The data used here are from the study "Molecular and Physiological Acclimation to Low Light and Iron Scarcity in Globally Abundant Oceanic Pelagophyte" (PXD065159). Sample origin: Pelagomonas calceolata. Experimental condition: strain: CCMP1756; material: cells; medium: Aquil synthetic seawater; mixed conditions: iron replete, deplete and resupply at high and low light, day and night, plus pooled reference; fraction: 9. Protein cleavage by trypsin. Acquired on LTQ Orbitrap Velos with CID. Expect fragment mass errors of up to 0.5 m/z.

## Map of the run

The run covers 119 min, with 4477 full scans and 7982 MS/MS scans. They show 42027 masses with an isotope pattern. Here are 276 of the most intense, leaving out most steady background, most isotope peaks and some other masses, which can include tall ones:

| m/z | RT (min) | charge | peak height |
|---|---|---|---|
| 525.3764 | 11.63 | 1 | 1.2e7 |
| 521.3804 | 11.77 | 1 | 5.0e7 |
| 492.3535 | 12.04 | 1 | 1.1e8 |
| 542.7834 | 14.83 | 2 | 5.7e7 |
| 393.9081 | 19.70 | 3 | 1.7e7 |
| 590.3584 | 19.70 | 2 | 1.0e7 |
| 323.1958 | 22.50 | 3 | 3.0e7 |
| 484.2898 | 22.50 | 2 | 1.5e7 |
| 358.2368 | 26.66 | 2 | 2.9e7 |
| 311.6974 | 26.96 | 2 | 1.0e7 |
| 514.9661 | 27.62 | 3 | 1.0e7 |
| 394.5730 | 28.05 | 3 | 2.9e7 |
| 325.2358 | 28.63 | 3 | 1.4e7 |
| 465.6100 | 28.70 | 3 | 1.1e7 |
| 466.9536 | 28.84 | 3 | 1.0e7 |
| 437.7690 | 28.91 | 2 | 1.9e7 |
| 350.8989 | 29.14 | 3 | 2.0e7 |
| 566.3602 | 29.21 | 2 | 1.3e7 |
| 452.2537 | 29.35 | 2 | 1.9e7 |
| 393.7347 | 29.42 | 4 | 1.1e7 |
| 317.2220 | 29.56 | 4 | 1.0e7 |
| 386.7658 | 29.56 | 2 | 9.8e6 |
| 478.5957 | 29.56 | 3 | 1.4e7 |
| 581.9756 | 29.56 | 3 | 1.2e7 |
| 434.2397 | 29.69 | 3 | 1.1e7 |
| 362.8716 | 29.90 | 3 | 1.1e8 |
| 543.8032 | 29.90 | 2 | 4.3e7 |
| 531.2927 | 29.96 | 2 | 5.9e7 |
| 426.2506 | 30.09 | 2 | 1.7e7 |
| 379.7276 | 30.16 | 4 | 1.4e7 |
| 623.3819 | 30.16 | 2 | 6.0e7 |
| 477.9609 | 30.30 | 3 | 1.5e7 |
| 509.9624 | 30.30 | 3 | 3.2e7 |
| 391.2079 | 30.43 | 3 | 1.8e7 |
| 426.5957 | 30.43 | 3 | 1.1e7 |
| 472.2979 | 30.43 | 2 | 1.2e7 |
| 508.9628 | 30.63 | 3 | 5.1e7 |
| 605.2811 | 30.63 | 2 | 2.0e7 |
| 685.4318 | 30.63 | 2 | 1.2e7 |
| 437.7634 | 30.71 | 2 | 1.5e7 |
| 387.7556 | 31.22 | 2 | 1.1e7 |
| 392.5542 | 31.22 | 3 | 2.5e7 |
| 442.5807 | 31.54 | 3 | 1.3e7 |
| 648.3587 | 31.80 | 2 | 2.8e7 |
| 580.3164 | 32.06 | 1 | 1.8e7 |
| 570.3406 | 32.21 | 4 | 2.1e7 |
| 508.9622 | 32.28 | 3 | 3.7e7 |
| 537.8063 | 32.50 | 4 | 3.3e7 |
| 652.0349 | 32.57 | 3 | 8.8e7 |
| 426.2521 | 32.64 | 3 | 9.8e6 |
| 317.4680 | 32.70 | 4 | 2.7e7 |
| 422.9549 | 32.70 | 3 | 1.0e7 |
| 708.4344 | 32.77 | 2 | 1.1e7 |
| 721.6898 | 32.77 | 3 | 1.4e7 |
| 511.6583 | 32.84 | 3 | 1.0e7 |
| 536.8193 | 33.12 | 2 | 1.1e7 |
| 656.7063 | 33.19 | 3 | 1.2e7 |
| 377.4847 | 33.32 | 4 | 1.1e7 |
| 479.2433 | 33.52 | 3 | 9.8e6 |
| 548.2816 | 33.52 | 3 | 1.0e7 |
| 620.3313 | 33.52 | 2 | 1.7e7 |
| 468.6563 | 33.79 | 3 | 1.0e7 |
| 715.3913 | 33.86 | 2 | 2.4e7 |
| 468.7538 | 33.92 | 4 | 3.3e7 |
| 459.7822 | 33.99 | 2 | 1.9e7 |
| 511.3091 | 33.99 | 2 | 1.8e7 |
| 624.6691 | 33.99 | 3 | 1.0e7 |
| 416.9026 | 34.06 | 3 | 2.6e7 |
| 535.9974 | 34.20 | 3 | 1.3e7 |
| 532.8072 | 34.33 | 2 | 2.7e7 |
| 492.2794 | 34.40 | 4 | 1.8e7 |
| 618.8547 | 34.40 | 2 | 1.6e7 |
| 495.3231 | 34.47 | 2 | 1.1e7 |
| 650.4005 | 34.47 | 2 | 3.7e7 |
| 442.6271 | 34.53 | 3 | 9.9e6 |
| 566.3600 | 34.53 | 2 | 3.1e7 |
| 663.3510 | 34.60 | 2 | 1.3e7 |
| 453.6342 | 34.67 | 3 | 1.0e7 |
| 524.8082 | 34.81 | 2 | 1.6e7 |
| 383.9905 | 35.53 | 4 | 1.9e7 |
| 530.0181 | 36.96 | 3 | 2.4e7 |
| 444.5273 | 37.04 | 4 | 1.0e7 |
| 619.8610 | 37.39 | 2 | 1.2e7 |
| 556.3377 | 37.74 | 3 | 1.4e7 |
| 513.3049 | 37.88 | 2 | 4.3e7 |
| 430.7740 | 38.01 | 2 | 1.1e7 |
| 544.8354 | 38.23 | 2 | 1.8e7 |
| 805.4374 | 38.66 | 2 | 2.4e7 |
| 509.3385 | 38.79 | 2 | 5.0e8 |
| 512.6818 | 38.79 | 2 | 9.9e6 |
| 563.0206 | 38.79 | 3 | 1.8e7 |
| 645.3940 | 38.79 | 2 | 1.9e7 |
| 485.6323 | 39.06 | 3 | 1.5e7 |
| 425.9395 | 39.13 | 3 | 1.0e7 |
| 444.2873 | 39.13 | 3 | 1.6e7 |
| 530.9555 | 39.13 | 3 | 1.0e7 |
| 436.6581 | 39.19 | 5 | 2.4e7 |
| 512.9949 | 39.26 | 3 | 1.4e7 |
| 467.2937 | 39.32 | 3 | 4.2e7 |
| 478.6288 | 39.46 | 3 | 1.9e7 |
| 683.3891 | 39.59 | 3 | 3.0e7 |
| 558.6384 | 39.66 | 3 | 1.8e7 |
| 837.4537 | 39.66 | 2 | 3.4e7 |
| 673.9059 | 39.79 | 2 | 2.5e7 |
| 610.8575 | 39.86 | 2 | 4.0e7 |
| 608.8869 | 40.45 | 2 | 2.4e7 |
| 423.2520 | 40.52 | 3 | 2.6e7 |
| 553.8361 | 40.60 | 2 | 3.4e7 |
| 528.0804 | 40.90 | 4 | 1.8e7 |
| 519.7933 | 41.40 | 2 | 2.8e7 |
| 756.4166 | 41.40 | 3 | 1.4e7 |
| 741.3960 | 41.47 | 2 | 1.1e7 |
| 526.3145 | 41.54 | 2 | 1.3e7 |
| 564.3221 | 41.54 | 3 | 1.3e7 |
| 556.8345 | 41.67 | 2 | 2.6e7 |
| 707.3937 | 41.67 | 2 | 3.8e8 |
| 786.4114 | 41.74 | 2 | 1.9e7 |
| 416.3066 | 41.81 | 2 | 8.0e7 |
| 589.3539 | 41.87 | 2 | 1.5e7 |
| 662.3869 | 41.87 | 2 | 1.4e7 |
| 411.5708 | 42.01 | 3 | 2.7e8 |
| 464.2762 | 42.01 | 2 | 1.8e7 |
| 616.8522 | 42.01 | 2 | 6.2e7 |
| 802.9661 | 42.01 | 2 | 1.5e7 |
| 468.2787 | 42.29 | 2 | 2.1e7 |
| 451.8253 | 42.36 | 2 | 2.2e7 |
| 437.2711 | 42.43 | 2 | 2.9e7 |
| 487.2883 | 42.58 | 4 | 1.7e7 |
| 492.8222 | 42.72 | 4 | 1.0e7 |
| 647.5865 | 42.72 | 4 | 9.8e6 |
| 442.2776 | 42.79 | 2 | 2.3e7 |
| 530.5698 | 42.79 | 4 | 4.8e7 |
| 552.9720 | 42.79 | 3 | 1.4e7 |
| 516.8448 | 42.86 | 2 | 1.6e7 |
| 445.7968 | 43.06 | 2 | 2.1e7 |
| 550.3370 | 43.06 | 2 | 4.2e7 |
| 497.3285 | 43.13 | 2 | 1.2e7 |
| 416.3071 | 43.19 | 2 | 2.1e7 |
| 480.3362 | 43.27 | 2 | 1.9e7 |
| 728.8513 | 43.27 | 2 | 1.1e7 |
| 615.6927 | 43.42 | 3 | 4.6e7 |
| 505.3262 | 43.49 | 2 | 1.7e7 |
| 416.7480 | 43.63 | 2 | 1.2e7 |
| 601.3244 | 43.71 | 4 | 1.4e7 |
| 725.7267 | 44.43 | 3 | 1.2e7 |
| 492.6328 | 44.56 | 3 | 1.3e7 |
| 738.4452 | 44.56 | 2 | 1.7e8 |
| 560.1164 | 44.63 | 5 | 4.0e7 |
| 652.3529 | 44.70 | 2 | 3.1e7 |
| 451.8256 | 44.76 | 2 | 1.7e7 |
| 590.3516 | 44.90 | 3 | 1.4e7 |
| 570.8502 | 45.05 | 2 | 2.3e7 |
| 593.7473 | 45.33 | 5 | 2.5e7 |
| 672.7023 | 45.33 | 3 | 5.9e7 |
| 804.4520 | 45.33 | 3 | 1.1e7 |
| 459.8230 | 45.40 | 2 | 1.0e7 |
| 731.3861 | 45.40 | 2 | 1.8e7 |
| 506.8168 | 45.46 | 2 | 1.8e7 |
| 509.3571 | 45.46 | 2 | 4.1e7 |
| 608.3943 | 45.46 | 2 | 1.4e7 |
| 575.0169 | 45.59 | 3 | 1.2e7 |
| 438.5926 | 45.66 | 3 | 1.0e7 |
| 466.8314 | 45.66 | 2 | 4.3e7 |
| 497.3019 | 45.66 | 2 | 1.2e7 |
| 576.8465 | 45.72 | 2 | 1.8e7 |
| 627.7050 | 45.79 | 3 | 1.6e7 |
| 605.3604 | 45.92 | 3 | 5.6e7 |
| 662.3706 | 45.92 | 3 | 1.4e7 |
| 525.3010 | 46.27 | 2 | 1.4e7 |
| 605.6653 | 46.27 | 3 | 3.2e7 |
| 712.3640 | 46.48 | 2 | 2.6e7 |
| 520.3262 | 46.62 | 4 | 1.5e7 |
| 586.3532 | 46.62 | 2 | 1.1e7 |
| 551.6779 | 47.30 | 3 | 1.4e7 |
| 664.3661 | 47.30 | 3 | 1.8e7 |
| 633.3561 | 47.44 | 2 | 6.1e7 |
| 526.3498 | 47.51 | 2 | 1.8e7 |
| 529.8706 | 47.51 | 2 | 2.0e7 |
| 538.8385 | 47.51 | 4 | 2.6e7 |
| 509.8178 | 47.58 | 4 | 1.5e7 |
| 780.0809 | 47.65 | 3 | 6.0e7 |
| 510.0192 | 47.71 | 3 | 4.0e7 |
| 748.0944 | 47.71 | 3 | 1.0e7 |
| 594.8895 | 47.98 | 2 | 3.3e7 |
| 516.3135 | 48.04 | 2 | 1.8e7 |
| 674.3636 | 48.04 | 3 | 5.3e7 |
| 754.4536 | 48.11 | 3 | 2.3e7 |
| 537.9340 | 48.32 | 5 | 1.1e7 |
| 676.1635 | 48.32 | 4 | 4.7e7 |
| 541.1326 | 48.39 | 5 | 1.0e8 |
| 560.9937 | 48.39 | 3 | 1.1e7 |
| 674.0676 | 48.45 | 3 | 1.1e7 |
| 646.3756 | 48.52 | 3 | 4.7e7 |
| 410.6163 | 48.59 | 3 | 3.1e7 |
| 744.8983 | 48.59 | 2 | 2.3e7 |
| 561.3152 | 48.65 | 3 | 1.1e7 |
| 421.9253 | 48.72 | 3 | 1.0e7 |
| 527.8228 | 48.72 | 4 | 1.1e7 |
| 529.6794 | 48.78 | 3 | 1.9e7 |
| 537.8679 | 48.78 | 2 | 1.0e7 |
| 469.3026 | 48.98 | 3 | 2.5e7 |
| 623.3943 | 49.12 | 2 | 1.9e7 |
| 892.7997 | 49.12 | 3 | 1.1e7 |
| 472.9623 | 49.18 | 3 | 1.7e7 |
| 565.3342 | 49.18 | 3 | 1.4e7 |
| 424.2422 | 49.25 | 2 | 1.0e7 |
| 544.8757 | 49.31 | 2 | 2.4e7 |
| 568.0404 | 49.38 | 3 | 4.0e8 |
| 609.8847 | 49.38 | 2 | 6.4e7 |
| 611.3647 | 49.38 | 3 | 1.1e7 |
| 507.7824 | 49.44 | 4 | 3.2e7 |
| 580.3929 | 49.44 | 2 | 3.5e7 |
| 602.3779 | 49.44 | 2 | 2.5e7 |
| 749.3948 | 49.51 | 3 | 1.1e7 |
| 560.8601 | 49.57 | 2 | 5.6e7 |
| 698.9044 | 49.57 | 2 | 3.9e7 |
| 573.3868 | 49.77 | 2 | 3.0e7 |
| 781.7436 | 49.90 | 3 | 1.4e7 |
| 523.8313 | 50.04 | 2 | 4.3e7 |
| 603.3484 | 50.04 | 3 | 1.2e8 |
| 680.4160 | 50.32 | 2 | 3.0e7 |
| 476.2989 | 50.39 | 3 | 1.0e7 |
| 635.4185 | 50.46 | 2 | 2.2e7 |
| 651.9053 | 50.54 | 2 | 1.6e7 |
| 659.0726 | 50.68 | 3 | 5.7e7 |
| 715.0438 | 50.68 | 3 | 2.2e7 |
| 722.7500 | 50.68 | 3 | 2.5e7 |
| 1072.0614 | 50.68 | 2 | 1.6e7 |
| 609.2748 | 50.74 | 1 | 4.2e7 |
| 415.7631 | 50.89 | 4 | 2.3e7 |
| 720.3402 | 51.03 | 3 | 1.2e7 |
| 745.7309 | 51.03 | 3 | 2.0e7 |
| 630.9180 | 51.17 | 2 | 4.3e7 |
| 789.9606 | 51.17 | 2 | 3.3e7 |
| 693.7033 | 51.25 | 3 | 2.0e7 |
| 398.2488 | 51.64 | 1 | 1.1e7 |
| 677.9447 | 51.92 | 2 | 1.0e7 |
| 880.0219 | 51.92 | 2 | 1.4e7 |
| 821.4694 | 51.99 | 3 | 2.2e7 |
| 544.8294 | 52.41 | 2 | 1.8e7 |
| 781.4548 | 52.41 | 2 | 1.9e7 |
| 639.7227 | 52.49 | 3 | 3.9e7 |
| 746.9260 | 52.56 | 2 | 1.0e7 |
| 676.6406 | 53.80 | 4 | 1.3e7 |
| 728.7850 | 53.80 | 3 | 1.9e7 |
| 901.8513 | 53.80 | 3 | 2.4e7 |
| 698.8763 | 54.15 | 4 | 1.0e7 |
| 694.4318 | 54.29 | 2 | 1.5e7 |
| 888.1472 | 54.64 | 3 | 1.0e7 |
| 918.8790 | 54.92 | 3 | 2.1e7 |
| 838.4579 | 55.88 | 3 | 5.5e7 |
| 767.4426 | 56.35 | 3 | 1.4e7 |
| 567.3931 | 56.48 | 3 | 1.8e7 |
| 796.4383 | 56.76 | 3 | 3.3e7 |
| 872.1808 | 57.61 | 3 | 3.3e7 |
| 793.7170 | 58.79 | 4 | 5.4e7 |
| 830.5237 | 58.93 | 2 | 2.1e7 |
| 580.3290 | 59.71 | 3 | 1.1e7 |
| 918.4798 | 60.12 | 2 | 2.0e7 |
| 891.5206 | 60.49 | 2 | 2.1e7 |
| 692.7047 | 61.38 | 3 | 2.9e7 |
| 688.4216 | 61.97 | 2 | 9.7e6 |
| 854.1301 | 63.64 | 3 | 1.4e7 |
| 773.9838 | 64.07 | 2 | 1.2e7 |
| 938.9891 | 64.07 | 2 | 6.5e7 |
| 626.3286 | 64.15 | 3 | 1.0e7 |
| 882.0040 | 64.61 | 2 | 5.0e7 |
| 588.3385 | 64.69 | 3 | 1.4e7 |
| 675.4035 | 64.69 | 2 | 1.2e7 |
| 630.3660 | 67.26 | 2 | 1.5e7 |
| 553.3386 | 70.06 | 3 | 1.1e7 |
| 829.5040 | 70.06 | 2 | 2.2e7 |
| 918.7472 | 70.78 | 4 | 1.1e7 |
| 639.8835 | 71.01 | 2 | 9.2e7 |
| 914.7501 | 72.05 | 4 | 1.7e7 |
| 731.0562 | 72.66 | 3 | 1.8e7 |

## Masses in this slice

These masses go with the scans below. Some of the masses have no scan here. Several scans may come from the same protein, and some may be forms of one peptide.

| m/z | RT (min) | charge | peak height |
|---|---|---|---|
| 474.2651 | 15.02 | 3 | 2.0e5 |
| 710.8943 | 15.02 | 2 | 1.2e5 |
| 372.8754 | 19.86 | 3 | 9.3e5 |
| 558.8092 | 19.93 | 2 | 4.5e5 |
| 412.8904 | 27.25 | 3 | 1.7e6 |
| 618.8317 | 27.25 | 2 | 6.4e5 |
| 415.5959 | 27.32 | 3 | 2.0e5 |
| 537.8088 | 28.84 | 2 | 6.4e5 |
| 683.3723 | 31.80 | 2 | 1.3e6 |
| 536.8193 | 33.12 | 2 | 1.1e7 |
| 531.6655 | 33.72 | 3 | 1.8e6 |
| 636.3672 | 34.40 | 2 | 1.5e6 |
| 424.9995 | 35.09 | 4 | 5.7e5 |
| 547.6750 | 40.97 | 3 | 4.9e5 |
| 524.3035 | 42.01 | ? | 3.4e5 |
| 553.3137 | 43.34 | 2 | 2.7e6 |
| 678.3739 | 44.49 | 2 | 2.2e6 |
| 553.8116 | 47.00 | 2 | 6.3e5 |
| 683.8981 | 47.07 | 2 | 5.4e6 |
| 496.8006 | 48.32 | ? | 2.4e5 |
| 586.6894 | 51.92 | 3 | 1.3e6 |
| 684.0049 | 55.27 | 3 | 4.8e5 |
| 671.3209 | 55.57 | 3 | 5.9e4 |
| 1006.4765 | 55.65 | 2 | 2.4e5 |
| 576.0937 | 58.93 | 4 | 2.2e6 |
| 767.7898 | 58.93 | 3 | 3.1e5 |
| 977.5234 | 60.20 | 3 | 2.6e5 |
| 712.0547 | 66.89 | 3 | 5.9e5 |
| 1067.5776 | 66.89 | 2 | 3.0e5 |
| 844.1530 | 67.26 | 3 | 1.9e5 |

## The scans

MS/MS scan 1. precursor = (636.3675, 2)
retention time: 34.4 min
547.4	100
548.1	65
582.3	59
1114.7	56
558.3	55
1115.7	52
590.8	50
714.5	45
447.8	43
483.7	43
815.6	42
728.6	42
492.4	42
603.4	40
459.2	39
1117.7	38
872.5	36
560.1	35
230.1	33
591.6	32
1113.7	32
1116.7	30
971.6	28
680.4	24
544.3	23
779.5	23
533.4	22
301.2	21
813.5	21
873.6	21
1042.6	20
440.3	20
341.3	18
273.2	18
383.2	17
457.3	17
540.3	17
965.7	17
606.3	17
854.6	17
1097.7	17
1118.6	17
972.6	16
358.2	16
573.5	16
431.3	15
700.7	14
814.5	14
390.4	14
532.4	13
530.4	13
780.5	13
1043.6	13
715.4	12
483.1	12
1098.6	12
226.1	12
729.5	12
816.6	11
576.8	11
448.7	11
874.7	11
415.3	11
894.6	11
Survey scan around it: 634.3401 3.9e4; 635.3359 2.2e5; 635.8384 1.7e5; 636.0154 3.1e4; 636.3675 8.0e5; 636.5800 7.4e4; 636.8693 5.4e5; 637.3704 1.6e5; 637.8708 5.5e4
Fragment matches: 301.2: b1, 358.2: b2, 383.2: y3-NH3, 431.3: a3, 440.3: y4-NH3, 457.3: y4, 459.2: b3, 530.4: a4, 544.3: y5, 558.3: b4, 714.5: y7, 715.4: y7 iso1, 728.6: b6, 729.5: b6 iso1, 813.5: y8, 814.5: y8 iso1, 815.6: b7, 816.6: b7 iso1, 854.6: b8-H2O, 872.5: b8, 873.6: b8 iso1, 971.6: y10, 972.6: y10 iso1, 1097.7: b10, 1098.6: b10 iso1
Matches:
* (+229.16)-AGTVGLSGPQR - very high, 99%

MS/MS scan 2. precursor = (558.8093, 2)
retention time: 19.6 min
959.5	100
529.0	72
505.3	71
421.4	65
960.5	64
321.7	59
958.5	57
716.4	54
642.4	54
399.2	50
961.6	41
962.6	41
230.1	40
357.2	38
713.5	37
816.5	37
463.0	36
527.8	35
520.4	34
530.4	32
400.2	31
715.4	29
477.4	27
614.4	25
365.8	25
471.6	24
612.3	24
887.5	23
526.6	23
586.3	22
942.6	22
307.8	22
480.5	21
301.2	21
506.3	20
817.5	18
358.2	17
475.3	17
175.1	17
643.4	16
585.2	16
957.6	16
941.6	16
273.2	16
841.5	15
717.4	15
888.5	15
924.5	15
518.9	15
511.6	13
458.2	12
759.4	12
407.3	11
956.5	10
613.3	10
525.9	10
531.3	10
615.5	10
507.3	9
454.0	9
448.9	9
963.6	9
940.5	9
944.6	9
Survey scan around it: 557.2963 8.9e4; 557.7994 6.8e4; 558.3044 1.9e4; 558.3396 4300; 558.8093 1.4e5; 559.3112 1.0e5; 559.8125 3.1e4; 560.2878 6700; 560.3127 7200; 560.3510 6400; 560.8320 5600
Fragment matches: 175.1: y1, 273.2: a1, 301.2: b1, 321.7: b4++, 421.4: b6++, 475.3: y4, 477.4: a3, 505.3: b3, 506.3: b3 iso1, 612.3: y5, 613.3: y5 iso1, 642.4: b4, 643.4: b4 iso1, 713.5: b5, 759.4: y6, 816.5: y7, 817.5: y7 iso1, 841.5: b6, 924.5: b7-H2O, 942.6: b7
Matches:
* (+229.16)-AGFHAQTR - very high, 99%

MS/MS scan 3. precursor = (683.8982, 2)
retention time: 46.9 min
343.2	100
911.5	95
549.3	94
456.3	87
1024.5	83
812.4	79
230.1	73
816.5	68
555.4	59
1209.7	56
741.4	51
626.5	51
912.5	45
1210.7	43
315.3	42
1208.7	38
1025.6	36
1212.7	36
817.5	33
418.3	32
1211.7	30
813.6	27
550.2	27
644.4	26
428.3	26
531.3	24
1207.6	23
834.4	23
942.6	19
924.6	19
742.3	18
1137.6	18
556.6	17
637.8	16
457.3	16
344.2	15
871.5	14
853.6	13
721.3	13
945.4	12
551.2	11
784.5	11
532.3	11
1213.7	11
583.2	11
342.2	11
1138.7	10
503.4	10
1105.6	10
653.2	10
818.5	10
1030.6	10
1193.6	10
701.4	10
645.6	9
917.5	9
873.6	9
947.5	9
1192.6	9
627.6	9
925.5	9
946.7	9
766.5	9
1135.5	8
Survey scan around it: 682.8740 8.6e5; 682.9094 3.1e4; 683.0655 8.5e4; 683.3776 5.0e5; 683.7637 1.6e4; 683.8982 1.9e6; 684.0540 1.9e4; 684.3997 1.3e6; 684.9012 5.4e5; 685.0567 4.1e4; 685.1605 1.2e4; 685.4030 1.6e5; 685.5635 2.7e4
Fragment matches: 315.3: a1, 343.2: b1, 428.3: a2, 456.3: b2, 457.3: b2 iso1, 555.4: b3, 556.6: b3 iso1, 583.2: y5, 626.5: b4, 627.6: b4 iso1, 741.4: y7, 742.3: y7 iso1, 766.5: b6-H2O, 784.5: b6, 812.4: y8, 813.6: y8 iso1, 853.6: b7-H2O, 871.5: b7, 911.5: y9, 912.5: y9 iso1, 924.6: b8-H2O, 925.5: b8-H2O iso1, 942.6: b8, 1024.5: y10, 1025.6: y10 iso1, 1105.6: b9, 1192.6: b10
Matches:
* (+229.16)-LIVAGTSAYSR - very high, 99%

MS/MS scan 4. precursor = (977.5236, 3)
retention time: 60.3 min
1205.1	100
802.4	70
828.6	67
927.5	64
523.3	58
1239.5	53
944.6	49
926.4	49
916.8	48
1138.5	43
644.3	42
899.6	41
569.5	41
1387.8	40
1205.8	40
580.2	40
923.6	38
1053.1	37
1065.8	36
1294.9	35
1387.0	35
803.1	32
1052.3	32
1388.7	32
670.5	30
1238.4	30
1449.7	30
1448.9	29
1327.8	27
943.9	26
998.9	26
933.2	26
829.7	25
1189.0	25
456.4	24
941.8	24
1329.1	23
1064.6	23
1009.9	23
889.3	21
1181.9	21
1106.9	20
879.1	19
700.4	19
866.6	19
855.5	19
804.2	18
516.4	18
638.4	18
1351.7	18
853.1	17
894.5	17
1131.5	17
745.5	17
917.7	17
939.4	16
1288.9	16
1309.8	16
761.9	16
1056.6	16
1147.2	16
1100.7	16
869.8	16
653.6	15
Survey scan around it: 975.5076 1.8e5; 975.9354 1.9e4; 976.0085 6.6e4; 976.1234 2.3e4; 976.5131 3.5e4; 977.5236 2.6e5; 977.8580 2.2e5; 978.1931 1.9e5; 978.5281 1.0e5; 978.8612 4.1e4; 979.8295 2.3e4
Fragment matches: 456.4: b2, 523.3: y2, 569.5: b3, 638.4: y3, 745.5: y8++, 802.4: y9++, 828.6: b6, 829.7: b6 iso1, 899.6: b7, 916.8: y11++, 1052.3: y14++, 1100.7: y15-H2O++, 1138.5: y16++, 1147.2: b17++, 1181.9: y17++, 1205.1: b18++, 1238.4: y18++, 1294.9: y19++, 1309.8: b11-H2O, 1327.8: b11
Matches:
* (+229.16)-LLLSGDAAEIDNSDEYK(+229.16)DFK(+229.16) - very high, 99%

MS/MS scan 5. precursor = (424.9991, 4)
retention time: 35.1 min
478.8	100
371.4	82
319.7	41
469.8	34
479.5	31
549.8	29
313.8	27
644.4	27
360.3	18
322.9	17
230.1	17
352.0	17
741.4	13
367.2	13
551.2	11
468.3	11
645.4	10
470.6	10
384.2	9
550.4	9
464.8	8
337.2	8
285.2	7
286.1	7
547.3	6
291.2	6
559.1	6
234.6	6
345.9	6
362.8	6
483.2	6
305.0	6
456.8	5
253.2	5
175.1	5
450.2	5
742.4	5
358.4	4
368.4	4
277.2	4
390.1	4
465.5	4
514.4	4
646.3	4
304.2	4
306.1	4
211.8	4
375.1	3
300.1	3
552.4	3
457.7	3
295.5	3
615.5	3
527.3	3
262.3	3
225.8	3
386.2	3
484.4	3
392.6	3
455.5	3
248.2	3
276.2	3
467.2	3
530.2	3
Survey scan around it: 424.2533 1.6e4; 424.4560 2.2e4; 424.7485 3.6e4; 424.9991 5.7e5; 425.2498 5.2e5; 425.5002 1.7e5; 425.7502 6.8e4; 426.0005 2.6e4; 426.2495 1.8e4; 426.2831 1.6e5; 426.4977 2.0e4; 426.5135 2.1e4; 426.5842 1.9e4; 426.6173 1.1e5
Fragment matches: 175.1: y1, 322.9: y5++, 352.0: b5+++, 367.2: b1 or y7+++, 371.4: y6++, 384.2: b6+++, 450.2: b2-H2O, 464.8: b8+++, 468.3: b2, 478.8: b4++, 527.3: b5++, 530.2: y4-NH3, 547.3: y4, 549.8: y7++, 644.4: y5, 645.4: y5 iso1, 741.4: y6, 742.4: y6 iso1
Matches:
* (+229.16)-HTMK(+229.16)PPQLMR - very high, 99%

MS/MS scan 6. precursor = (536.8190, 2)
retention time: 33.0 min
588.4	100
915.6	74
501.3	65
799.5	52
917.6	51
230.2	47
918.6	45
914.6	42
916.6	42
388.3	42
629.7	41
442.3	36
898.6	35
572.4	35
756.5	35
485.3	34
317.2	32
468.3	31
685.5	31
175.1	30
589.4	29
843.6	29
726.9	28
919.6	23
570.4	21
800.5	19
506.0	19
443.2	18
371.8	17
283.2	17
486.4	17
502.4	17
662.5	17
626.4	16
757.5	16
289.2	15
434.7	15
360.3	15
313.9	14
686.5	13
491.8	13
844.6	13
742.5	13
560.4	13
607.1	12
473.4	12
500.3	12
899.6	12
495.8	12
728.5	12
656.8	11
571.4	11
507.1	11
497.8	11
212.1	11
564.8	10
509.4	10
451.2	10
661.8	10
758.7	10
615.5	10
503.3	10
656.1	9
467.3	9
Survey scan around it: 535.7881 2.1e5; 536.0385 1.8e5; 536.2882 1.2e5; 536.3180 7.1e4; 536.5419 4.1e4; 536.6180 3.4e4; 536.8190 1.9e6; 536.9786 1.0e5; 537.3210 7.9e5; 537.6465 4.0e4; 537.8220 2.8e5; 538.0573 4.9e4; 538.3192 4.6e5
Fragment matches: 175.1: y1, 289.2: a1, 317.2: b1, 360.3: a2, 388.3: y4 or b2, 473.4: a3, 485.3: y5, 501.3: b3, 502.4: b3 iso1, 560.4: a4, 570.4: b4-H2O, 572.4: y6, 588.4: b4, 589.4: b4 iso1, 685.5: y7, 686.5: y7 iso1, 742.5: b6, 756.5: y8, 757.5: y8 iso1, 799.5: b7, 800.5: b7 iso1, 898.6: b8, 899.6: b8 iso1
Matches:
* (+229.16)-SALSPGGVR - very high, 99%

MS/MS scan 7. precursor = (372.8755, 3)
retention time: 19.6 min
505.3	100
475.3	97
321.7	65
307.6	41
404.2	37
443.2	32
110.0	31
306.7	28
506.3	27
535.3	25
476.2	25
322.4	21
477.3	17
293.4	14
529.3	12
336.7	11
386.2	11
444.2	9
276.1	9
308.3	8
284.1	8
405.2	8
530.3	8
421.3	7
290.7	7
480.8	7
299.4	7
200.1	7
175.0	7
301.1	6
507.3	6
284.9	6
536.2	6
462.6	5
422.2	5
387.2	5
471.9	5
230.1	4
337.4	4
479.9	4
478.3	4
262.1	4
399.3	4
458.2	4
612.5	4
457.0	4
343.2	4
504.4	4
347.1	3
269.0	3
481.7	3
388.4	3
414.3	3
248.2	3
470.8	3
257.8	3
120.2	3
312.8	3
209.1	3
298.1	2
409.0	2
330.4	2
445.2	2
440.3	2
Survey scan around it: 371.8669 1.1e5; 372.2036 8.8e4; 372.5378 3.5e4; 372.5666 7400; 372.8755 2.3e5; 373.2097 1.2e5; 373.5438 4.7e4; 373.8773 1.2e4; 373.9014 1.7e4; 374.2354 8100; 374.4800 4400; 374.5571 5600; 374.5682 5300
The same neutral mass as scan 2, in a different charge state and at about the same time. Shared peaks include that scan's b1, b3, b4++, y1 and y4.
Fragment matches: 110.0: Imm-H, 120.2: Imm-F, 175.0: y1, 276.1: y2, 301.1: b1, 306.7: y5++, 321.7: b4++, 386.2: y3-H2O, 404.2: y3, 405.2: y3 iso1, 475.3: y4, 476.2: y4 iso1, 505.3: b3, 506.3: b3 iso1
Matches:
* (+229.16)-AGFHAQTR - very high, 99%

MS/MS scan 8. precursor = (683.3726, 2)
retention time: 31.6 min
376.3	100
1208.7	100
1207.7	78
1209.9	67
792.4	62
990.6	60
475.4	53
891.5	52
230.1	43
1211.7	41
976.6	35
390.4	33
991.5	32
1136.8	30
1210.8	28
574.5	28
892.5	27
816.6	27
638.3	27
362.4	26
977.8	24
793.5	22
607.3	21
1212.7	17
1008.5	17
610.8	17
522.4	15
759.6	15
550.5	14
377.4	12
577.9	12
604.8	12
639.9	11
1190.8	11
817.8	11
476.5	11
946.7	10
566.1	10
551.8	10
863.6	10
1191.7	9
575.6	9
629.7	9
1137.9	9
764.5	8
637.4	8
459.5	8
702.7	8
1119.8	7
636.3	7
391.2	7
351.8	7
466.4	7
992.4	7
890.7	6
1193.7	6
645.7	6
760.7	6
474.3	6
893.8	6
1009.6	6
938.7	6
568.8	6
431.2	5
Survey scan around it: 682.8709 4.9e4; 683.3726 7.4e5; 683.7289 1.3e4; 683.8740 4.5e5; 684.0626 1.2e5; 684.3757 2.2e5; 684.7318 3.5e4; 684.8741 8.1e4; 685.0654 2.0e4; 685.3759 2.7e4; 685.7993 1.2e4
Fragment matches: no assignments
Matches: not identified

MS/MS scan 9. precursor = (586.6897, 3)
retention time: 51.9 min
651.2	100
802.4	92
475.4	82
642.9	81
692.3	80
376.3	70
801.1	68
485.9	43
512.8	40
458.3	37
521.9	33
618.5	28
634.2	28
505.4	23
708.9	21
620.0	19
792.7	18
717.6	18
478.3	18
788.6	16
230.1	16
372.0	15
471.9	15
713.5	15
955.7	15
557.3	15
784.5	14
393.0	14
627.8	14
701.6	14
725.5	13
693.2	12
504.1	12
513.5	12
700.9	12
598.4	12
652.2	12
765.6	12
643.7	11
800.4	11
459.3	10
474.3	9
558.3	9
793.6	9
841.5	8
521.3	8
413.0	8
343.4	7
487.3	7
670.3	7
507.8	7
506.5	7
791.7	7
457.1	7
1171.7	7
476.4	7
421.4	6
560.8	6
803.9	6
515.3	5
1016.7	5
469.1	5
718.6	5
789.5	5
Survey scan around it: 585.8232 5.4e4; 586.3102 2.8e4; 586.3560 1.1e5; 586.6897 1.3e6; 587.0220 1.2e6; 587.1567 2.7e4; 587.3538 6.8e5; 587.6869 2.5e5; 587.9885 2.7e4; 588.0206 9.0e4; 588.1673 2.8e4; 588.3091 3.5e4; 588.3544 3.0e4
Fragment matches: 343.4: b1, 372.0: b5++, 376.3: y1, 421.4: b6++, 458.3: b2, 485.9: b7++, 505.4: y2, 506.5: y2 iso1, 515.3: b3, 521.3: b8++, 618.5: y3, 627.8: b10++, 651.2: y10++, 692.3: b11++, 717.6: y4, 718.6: y4 iso1, 725.5: b5-NH3, 788.6: y5, 789.5: y5 iso1, 841.5: b6, 1016.7: y7
Matches:
* (+229.16)-IDGARVEAVLEK(+229.16) - very high, 99%

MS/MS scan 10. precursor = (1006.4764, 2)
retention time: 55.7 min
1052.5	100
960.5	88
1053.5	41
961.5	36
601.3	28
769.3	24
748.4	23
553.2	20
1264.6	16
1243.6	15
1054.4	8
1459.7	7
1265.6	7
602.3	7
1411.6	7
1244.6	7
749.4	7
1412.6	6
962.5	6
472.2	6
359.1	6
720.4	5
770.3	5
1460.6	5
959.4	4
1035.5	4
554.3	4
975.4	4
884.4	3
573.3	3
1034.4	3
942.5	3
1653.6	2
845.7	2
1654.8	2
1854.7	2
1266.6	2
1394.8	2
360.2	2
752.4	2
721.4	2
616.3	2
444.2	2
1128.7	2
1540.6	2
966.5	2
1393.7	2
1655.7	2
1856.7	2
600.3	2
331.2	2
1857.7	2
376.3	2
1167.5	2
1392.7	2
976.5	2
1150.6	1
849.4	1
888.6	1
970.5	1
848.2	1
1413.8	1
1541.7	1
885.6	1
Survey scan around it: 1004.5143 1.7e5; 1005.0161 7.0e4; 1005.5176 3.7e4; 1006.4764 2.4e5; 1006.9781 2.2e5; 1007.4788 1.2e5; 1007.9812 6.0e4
Fragment matches: 331.2: a1, 359.1: b1, 472.2: b2, 553.2: y4, 554.3: y4 iso1, 573.3: a3, 601.3: b3, 602.3: b3 iso1, 720.4: a4, 748.4: b4, 749.4: b4 iso1, 752.4: y6-NH3, 769.3: y6, 770.3: y6 iso1, 884.4: y7, 885.6: y7 iso1, 942.5: b6-H2O, 960.5: b6, 961.5: b6 iso1, 1034.4: y9-H2O, 1035.5: y9-NH3, 1052.5: y9, 1053.5: y9 iso1, 1243.6: b9, 1244.6: b9 iso1, 1264.6: y11, 1265.6: y11 iso1, 1411.6: y12, 1412.6: y12 iso1, 1459.7: b11, 1460.6: b11 iso1, 1653.6: y14, 1654.8: y14 iso1
Matches:
* (+229.16)-ELEFPDPADTDYNTR - very high, 99%

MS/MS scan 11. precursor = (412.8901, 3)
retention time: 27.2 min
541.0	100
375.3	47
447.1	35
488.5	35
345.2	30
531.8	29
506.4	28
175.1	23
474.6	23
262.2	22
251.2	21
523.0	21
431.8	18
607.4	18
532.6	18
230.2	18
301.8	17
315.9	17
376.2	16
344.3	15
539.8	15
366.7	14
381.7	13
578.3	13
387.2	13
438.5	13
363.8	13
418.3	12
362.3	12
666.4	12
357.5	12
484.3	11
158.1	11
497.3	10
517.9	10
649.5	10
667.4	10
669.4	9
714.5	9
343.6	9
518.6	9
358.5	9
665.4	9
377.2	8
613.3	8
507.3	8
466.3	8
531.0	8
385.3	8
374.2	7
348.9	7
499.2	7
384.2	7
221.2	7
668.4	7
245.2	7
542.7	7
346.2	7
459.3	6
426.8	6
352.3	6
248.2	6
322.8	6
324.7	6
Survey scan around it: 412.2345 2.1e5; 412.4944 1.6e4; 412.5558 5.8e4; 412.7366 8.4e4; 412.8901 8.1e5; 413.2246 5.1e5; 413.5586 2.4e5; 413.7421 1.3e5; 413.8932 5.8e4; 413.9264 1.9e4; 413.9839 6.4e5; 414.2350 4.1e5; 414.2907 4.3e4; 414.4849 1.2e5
Fragment matches: 175.1: y1, 251.2: b2++, 262.2: y2, 315.9: b3++, 345.2: b1, 375.3: y3, 376.2: y3 iso1, 431.8: b5++, 447.1: y7++, 484.3: b2-NH3, 488.5: b6++, 506.4: y4, 507.3: y4 iso1, 523.0: b7-H2O++, 531.8: b7++, 607.4: y5, 613.3: b3-NH3
Matches:
* (+229.16)-DRETMISR - very high, 99%

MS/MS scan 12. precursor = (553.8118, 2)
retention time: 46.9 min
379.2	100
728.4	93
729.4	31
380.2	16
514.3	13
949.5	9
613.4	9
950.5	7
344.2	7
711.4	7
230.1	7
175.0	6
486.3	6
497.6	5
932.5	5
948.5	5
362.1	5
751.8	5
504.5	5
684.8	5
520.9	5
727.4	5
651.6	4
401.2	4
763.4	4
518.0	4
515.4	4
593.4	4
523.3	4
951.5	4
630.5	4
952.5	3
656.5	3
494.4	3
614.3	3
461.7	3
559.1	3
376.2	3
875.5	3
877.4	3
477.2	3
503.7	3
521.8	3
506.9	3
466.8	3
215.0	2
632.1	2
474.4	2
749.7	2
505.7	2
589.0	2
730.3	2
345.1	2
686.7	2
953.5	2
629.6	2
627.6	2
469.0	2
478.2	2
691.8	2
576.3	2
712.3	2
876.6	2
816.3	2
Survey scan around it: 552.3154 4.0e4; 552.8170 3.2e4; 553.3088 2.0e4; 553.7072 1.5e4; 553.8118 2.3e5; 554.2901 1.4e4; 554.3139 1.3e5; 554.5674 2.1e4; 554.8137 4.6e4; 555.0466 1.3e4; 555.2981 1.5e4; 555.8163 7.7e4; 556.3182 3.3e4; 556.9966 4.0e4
Fragment matches: 175.0: y1, 344.2: b1, 362.1: y3-NH3, 379.2: y3, 380.2: y3 iso1, 401.2: b2, 477.2: y4-NH3, 486.3: a3, 514.3: b3, 515.4: b3 iso1, 593.4: y5, 613.4: b4, 614.3: b4 iso1, 711.4: b5-NH3, 712.3: b5-NH3 iso1, 728.4: b5, 729.4: b5 iso1, 763.4: y7, 875.5: b6, 876.6: b6 iso1, 932.5: b7
Matches:
* (+229.16)-NGIVDFGR - very high, 99%

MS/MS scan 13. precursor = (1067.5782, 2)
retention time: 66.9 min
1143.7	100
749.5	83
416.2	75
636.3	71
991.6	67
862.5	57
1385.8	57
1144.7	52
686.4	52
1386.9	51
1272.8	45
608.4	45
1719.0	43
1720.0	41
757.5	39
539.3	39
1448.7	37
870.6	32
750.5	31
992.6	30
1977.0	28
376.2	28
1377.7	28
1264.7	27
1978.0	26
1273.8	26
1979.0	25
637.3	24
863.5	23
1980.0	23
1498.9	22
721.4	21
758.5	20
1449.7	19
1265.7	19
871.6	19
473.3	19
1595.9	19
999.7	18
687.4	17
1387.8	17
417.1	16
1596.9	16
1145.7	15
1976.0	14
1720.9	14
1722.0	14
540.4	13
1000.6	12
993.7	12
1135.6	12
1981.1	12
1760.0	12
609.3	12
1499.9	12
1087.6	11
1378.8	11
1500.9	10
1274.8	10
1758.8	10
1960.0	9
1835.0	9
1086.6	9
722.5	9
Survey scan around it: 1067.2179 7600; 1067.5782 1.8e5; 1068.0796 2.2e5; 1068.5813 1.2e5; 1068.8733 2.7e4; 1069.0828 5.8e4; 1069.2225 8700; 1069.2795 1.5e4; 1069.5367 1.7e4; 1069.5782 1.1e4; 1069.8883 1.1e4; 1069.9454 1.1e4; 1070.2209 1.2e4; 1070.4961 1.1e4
Fragment matches: 376.2: y1, 416.2: b2, 417.1: b2 iso1, 473.3: b3, 539.3: y2, 540.4: y2 iso1, 608.4: a4, 636.3: b4, 637.3: b4 iso1, 686.4: y3, 687.4: y3 iso1, 721.4: a5, 749.5: b5, 750.5: b5 iso1, 757.5: y4, 758.5: y4 iso1, 862.5: b6, 863.5: b6 iso1, 870.6: y5, 871.6: y5 iso1, 991.6: b7, 992.6: b7 iso1, 999.7: y6, 1000.6: y6 iso1, 1086.6: y7, 1135.6: b9, 1143.7: y8, 1144.7: y8 iso1, 1264.7: b10, 1265.7: b10 iso1, 1272.8: y9, 1273.8: y9 iso1, 1377.7: b11, 1378.8: b11 iso1, 1385.8: y10, 1386.9: y10 iso1, 1448.7: b12, 1449.7: b12 iso1, 1498.9: y11, 1499.9: y11 iso1, 1595.9: b13, 1596.9: b13 iso1, 1719.0: y13, 1720.0: y13 iso1, 1758.8: b14, 1760.0: b14 iso1
Matches:
* (+229.16)-ADGYILEGSELAFYK(+229.16) - very high, 99%

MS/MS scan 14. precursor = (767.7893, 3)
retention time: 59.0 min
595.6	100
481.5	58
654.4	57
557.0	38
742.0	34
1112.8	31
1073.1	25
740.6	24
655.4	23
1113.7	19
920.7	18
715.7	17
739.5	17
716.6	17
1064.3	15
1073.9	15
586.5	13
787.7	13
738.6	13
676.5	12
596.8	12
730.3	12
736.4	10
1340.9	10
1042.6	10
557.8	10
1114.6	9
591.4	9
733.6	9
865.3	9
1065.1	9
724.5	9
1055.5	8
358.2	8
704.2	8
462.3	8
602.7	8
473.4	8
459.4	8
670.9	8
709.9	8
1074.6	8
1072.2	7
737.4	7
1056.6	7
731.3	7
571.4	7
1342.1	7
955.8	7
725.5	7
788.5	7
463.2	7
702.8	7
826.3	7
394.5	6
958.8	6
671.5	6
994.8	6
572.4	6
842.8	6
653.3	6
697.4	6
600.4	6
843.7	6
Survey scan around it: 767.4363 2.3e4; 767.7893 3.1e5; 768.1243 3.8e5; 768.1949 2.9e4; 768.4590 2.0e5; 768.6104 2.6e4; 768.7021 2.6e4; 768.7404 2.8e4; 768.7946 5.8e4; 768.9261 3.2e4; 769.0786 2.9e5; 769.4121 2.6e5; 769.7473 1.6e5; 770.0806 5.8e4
Fragment matches: 358.2: y3-NH3, 394.5: b3++, 462.3: y4, 481.5: y8++, 557.0: b6++, 586.5: y10-H2O++, 591.4: y5, 595.6: y10++, 787.7: b3, 788.5: b3 iso1, 920.7: b12++, 1064.3: b15++, 1112.8: b6, 1113.7: b6 iso1, 1340.9: b8, 1342.1: b8 iso1
Matches:
* (+229.16)-SLK(+229.16)PLDLDTIRESLSR - high, 90%

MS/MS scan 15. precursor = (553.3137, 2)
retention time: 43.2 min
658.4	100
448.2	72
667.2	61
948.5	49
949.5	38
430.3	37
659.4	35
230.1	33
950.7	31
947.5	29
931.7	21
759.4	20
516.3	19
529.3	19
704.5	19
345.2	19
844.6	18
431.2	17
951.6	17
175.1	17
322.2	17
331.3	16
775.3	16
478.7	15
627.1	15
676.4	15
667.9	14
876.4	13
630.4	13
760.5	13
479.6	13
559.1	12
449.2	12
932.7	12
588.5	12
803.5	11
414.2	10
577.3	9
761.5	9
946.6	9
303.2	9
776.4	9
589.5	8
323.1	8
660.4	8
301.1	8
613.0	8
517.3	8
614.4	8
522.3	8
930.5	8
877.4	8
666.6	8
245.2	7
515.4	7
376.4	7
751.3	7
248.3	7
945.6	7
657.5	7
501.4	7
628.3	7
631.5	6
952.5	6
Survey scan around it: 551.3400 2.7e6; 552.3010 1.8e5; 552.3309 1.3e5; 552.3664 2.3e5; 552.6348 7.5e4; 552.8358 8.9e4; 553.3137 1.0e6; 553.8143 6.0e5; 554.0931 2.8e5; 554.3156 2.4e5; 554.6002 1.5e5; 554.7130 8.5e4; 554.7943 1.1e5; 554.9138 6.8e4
Fragment matches: 175.1: y1, 245.2: y2-NH3, 303.2: a1, 331.3: b1, 430.3: b2, 448.2: y3, 449.2: y3 iso1, 501.4: a3, 529.3: b3, 577.3: y4, 630.4: a4, 658.4: b4, 659.4: b4 iso1, 676.4: y5, 775.3: y6, 776.4: y6 iso1
Matches:
* (+229.16)-TVVEWSR - very high, 99%

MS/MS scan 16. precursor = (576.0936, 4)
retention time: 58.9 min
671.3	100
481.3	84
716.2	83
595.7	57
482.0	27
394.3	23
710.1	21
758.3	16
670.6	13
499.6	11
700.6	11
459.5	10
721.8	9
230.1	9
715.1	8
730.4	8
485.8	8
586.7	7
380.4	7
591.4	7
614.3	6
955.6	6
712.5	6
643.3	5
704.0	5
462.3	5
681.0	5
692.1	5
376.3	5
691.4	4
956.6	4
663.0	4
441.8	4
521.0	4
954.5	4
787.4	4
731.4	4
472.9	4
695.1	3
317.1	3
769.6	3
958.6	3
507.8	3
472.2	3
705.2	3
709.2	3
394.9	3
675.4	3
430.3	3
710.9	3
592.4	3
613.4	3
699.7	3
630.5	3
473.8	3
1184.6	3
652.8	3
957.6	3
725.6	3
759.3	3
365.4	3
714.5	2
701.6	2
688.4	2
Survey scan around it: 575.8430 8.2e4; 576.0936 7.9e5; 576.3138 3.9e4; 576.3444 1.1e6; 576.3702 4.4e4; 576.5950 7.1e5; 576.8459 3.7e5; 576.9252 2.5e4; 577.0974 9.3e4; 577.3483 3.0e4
Same neutral mass as scan 14, in a different charge state and at about the same time. Shared peaks include scan 14's b3++, y4, y5, y8++ and y10++.
Fragment matches: 317.1: b1, 394.3: b3++, 430.3: b2, 462.3: y4, 481.3: y8++, 499.6: b5++, 591.4: y5, 592.4: y5 iso1, 595.7: y10++, 671.3: b8++, 700.6: y12-H2O++, 721.8: b9++, 730.4: y6-NH3, 731.4: y6-NH3 iso1, 758.3: y13++
Matches:
* (+229.16)-SLK(+229.16)PLDLDTIRESLSR - very high, 99%

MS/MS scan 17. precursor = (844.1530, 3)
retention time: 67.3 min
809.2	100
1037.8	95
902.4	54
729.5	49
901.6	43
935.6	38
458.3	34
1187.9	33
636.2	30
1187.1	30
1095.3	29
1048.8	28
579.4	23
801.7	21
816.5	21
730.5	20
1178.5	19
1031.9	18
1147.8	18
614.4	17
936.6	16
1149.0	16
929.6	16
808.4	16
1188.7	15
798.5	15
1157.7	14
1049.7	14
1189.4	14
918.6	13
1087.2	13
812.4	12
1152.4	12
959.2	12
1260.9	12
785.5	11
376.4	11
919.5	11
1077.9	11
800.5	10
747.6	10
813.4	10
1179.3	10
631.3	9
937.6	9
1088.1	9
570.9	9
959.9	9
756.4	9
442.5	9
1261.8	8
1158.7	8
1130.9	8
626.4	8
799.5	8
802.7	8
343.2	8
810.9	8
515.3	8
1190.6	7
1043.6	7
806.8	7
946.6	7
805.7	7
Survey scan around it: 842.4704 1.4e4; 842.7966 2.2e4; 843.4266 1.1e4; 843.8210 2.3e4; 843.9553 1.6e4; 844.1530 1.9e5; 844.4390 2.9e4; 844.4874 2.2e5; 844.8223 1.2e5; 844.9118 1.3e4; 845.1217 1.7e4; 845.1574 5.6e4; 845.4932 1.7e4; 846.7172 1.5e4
Fragment matches: 343.2: b1, 376.4: y1, 458.3: b2, 515.3: b3, 579.4: b9++, 614.4: b4, 636.2: b10++, 729.5: b5, 747.6: y4, 798.5: b6-H2O or b13++, 801.7: y12++, 816.5: b6, 901.6: y14++, 918.6: y6-NH3, 929.6: b7, 935.6: y6, 936.6: y6 iso1, 959.2: y15++, 1043.6: b8, 1048.8: y7, 1049.7: y7 iso1, 1147.8: y8, 1157.7: b9, 1158.7: b9 iso1, 1260.9: y9, 1261.8: y9 iso1
Matches:
* (+229.16)-IDGVDSLNNILVIGMTNRK(+229.16) - very high, 99%

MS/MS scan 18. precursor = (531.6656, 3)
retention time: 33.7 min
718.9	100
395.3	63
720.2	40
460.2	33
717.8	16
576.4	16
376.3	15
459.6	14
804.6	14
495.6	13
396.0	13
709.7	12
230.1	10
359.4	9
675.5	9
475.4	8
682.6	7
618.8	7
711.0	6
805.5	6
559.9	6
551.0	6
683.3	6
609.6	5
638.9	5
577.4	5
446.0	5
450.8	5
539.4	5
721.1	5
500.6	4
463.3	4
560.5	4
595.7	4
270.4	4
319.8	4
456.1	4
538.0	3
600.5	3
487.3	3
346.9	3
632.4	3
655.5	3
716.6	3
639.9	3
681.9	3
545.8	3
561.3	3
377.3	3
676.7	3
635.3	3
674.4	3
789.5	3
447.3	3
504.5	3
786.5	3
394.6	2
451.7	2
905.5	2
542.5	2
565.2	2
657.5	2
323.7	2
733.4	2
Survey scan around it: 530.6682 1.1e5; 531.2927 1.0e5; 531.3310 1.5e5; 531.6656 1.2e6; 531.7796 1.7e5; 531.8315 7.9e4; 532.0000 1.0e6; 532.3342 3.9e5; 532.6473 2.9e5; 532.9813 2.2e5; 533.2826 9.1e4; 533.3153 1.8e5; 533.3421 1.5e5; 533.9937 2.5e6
Fragment matches: 376.3: y1, 377.3: y1 iso1, 395.3: b3++, 460.2: y6++ or b4++, 475.4: y2, 559.9: b6++, 576.4: y3, 577.4: y3 iso1, 638.9: y7++, 674.4: b2, 675.5: y4, 676.7: y4 iso1, 789.5: b3, 804.6: y5, 805.5: y5 iso1
Matches:
* (+229.16)-SK(+229.16)DEVTVK(+229.16) - very high, 99%

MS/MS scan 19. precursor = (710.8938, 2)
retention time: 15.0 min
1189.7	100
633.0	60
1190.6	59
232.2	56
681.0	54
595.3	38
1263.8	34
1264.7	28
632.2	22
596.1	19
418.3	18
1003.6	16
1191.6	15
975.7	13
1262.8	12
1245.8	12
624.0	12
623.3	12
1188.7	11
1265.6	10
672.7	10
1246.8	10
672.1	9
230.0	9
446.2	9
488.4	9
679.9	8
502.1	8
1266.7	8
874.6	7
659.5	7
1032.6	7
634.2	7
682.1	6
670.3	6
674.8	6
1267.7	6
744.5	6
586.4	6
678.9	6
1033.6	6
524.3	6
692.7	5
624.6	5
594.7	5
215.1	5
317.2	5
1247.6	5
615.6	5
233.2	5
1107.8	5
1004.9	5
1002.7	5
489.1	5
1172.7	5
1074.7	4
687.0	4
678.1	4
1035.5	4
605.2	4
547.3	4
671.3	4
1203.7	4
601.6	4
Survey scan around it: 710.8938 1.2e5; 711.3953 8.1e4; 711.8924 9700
Fragment matches: 215.1: y2-NH3, 232.2: y2, 317.2: b1, 418.3: y4 or a2, 446.2: b2, 488.4: y7++, 547.3: y5, 595.3: b7++, 624.0: b8++, 874.6: b4, 975.7: y7, 1003.6: b5, 1074.7: b6, 1172.7: b7-NH3, 1189.7: b7, 1190.6: b7 iso1
Matches:
* (+229.16)-SEAK(+229.16)EADGR - very high, 99%

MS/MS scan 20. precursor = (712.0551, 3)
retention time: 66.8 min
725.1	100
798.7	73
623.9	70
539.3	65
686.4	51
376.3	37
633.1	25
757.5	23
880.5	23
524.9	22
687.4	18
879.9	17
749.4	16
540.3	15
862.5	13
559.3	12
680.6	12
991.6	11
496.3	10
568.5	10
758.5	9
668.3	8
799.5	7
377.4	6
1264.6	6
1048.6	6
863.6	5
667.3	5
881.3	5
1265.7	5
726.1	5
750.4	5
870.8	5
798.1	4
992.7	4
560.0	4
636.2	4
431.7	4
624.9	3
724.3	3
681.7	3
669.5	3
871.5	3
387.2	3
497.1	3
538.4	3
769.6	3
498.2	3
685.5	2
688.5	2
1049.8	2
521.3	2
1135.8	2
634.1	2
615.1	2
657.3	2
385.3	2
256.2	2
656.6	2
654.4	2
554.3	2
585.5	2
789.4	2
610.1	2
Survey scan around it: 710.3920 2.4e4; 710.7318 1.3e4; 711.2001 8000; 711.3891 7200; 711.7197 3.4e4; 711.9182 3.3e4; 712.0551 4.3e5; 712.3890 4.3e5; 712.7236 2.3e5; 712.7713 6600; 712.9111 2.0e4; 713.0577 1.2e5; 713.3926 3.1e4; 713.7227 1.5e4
The same neutral mass as scan 13, at another charge and at about the same time. Shared peaks include scan 13's b5, b6, b7, b10, y1, y2, y3 and y4.
Fragment matches: 376.3: y1, 377.4: y1 iso1, 496.3: b7++, 521.3: y2-H2O, 524.9: b8++, 539.3: y2, 540.3: y2 iso1, 559.3: b9-H2O++, 568.5: b9++, 623.9: b10-H2O++, 633.1: b10++, 636.2: b4, 680.6: b11-H2O++, 686.4: y3, 687.4: y3 iso1, 725.1: b12++, 749.4: b5, 750.4: b5 iso1, 757.5: y4, 758.5: y4 iso1, 798.7: b13++, 862.5: b6, 863.6: b6 iso1, 879.9: b14++, 991.6: b7, 992.7: b7 iso1, 1048.6: b8, 1049.8: b8 iso1, 1264.6: b10, 1265.7: b10 iso1
Matches:
* (+229.16)-ADGYILEGSELAFYK(+229.16) - very high, 99%

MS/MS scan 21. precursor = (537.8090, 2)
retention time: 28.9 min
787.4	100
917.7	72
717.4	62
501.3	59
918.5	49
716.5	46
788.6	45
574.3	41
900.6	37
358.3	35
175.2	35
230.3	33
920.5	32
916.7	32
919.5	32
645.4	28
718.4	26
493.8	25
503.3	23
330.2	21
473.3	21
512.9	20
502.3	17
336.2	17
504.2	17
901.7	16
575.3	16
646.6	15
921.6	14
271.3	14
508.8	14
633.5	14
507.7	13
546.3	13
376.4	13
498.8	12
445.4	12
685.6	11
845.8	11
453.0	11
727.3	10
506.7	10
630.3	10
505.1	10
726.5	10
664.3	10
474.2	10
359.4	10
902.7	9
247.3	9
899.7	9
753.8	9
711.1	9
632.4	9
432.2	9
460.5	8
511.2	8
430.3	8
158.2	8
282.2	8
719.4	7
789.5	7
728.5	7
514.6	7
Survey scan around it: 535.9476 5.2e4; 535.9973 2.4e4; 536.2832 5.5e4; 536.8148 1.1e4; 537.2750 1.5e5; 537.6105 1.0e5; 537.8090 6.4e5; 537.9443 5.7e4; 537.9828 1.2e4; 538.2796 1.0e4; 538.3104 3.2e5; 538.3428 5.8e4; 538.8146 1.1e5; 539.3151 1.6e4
Fragment matches: 158.2: y1-NH3, 175.2: y1, 330.2: a1, 358.3: b1, 430.3: y4, 445.4: b2, 501.3: y5, 502.3: y5 iso1, 546.3: a3, 574.3: b3, 575.3: b3 iso1, 630.3: y6, 645.4: b4, 646.6: b4 iso1, 716.5: b5, 717.4: y7, 718.4: y7 iso1, 787.4: b6, 788.6: b6 iso1, 900.6: b7, 901.7: b7 iso1
Matches:
* (+229.16)-QSEAAALR - very high, 99%

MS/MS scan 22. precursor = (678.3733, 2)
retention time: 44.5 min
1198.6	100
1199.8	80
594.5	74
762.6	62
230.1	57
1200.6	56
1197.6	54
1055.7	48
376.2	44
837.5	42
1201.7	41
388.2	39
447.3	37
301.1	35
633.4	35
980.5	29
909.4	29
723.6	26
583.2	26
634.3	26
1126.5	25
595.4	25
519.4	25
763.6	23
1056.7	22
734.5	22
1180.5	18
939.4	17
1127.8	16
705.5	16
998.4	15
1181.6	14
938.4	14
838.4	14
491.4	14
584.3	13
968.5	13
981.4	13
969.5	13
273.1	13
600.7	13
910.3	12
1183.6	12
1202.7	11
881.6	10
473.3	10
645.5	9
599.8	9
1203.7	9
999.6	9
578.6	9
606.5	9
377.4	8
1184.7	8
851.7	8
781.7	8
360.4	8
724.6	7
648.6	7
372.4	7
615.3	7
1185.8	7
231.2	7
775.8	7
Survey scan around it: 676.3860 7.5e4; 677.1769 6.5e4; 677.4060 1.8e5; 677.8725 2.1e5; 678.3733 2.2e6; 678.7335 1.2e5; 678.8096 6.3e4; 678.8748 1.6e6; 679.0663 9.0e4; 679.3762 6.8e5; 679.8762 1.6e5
Fragment matches: 273.1: a1, 301.1: b1, 360.4: a2, 376.2: y1, 377.4: y1 iso1, 388.2: b2, 447.3: y2, 491.4: a3, 519.4: b3, 594.5: y3, 595.4: y3 iso1, 615.3: b4-H2O, 633.4: b4, 705.5: y4-H2O, 723.6: y4, 724.6: y4 iso1, 762.6: b5, 763.6: b5 iso1, 837.5: y5, 838.4: y5 iso1, 909.4: b6, 910.3: b6 iso1, 968.5: y6, 980.5: b7, 981.4: b7 iso1, 1055.7: y7, 1056.7: y7 iso1
Matches:
* (+229.16)-ASMNEFAK(+229.16) - very high, 99%

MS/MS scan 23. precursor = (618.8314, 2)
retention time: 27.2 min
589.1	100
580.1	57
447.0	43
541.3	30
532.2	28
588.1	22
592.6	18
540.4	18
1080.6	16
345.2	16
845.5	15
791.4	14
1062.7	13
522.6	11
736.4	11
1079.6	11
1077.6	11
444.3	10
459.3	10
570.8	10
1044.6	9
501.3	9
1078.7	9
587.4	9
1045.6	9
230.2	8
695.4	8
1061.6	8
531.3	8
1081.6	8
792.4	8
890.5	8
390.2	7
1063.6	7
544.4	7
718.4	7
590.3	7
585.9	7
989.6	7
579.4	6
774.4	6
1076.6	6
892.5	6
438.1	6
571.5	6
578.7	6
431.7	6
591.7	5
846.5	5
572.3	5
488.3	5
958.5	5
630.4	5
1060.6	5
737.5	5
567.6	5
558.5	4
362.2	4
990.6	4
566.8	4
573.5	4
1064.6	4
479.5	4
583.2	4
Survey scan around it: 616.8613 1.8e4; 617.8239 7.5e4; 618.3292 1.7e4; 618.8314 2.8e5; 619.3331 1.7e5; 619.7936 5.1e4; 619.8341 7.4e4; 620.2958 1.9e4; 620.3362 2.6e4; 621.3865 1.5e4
Fragment matches: 345.2: b1, 447.0: y7++, 501.3: b2, 630.4: b3, 718.4: y6-H2O, 736.4: y6, 737.5: y6 iso1, 845.5: b5-NH3, 846.5: b5-NH3 iso1, 892.5: y7, 958.5: b6-NH3, 1044.6: b7-H2O, 1062.7: b7, 1063.6: b7 iso1
Matches:
* (+229.16)-DRETMISR - high, 95%

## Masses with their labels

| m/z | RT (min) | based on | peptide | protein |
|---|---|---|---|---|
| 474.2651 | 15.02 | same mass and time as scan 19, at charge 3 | (+229.16)-SEAK(+229.16)EADGR | NUA/TPR/MLP1-2-like domain-containing protein (A0A8J2SI50) |
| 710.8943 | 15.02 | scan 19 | (+229.16)-SEAK(+229.16)EADGR | NUA/TPR/MLP1-2-like domain-containing protein (A0A8J2SI50) |
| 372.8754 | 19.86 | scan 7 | (+229.16)-AGFHAQTR | Translation initiation factor IF2/IF5 domain-containing protein (A0A8J2SK24) |
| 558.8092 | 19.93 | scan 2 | (+229.16)-AGFHAQTR | Translation initiation factor IF2/IF5 domain-containing protein (A0A8J2SK24) |
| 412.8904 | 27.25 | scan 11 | (+229.16)-DRETMISR | RRM domain-containing protein (A0A8J2SWG8) |
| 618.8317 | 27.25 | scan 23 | (+229.16)-DRETMISR | RRM domain-containing protein (A0A8J2SWG8) |
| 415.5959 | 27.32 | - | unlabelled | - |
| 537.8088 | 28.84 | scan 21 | (+229.16)-QSEAAALR | NUA/TPR/MLP1-2-like domain-containing protein (A0A8J2SI50) |
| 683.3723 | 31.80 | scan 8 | unlabelled | - |
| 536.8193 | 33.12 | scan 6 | (+229.16)-SALSPGGVR | Serine hydroxymethyltransferase (A0A8J2WI69) |
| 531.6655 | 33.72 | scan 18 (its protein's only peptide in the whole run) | (+229.16)-SK(+229.16)DEVTVK(+229.16) | Poly [ADP-ribose] polymerase (A0A8J2WS60) (rests on one peptide) |
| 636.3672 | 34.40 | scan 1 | (+229.16)-AGTVGLSGPQR | Vesicle-fusing ATPase (A0A8J2WU44) |
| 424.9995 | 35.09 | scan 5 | (+229.16)-HTMK(+229.16)PPQLMR | Translation initiation factor IF2/IF5 domain-containing protein (A0A8J2SK24) |
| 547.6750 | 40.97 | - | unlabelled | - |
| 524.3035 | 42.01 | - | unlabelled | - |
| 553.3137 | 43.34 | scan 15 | (+229.16)-TVVEWSR | RRM domain-containing protein (A0A8J2SWG8) |
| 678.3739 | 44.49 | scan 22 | (+229.16)-ASMNEFAK(+229.16) | RRM domain-containing protein (A0A8J2SWG8) |
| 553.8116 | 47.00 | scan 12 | (+229.16)-NGIVDFGR | Vesicle-fusing ATPase (A0A8J2WU44) |
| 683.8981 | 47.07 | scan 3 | (+229.16)-LIVAGTSAYSR | Serine hydroxymethyltransferase (A0A8J2WI69) |
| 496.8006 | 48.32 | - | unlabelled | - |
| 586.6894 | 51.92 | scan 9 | (+229.16)-IDGARVEAVLEK(+229.16) | Serine hydroxymethyltransferase (A0A8J2WI69) |
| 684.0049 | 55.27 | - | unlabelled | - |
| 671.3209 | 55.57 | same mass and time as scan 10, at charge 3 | (+229.16)-ELEFPDPADTDYNTR | Transketolase-like pyrimidine-binding domain-containing protein (A0A8J2SP68) |
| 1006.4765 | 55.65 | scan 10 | (+229.16)-ELEFPDPADTDYNTR | Transketolase-like pyrimidine-binding domain-containing protein (A0A8J2SP68) |
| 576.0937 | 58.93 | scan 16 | (+229.16)-SLK(+229.16)PLDLDTIRESLSR | Transketolase-like pyrimidine-binding domain-containing protein (A0A8J2SP68) |
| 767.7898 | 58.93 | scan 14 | (+229.16)-SLK(+229.16)PLDLDTIRESLSR | Transketolase-like pyrimidine-binding domain-containing protein (A0A8J2SP68) |
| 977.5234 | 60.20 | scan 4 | (+229.16)-LLLSGDAAEIDNSDEYK(+229.16)DFK(+229.16) | Uncharacterized protein (A0A7S4E4T5) |
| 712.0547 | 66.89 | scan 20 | (+229.16)-ADGYILEGSELAFYK(+229.16) | 40S ribosomal protein S8 (A0A8J2SGD0) |
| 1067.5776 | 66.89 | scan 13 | (+229.16)-ADGYILEGSELAFYK(+229.16) | 40S ribosomal protein S8 (A0A8J2SGD0) |
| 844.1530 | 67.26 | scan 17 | (+229.16)-IDGVDSLNNILVIGMTNRK(+229.16) | Vesicle-fusing ATPase (A0A8J2WU44) |

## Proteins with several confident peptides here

- Scans 1, 12 and 17: 3 peptides of Vesicle-fusing ATPase (PECAL_1P20210, A0A8J2WU44). These scans cover residues 75-85, 367-385 and 514-521 of its 744 residues.
- Scans 2, 5 and 7: 2 peptides of Translation initiation factor IF2/IF5 domain-containing protein (PECAL_2P25100, A0A8J2SK24). These scans cover residues 74-83 and 190-197 of its 205 residues.
- Scans 3, 6 and 9: 3 peptides of Serine hydroxymethyltransferase (PECAL_2P26340, A0A8J2WI69). These scans cover residues 215-225, 381-392 and 407-415 of its 493 residues.
- Scans 10, 14 and 16: 2 peptides of Transketolase-like pyrimidine-binding domain-containing protein (PECAL_5P15160, A0A8J2SP68). These scans cover residues 397-411 and 690-705 of its 779 residues.
- Scans 11, 15, 22 and 23: 3 peptides of RRM domain-containing protein (PECAL_6P02680, A0A8J2SWG8). These scans cover residues 28-34, 112-119 and 224-231 of its 313 residues.
- Scans 19 and 21: 2 peptides of NUA/TPR/MLP1-2-like domain-containing protein (PECAL_3P24240, A0A8J2SI50). These scans cover residues 769-777 and 1516-1523 of its 1591 residues.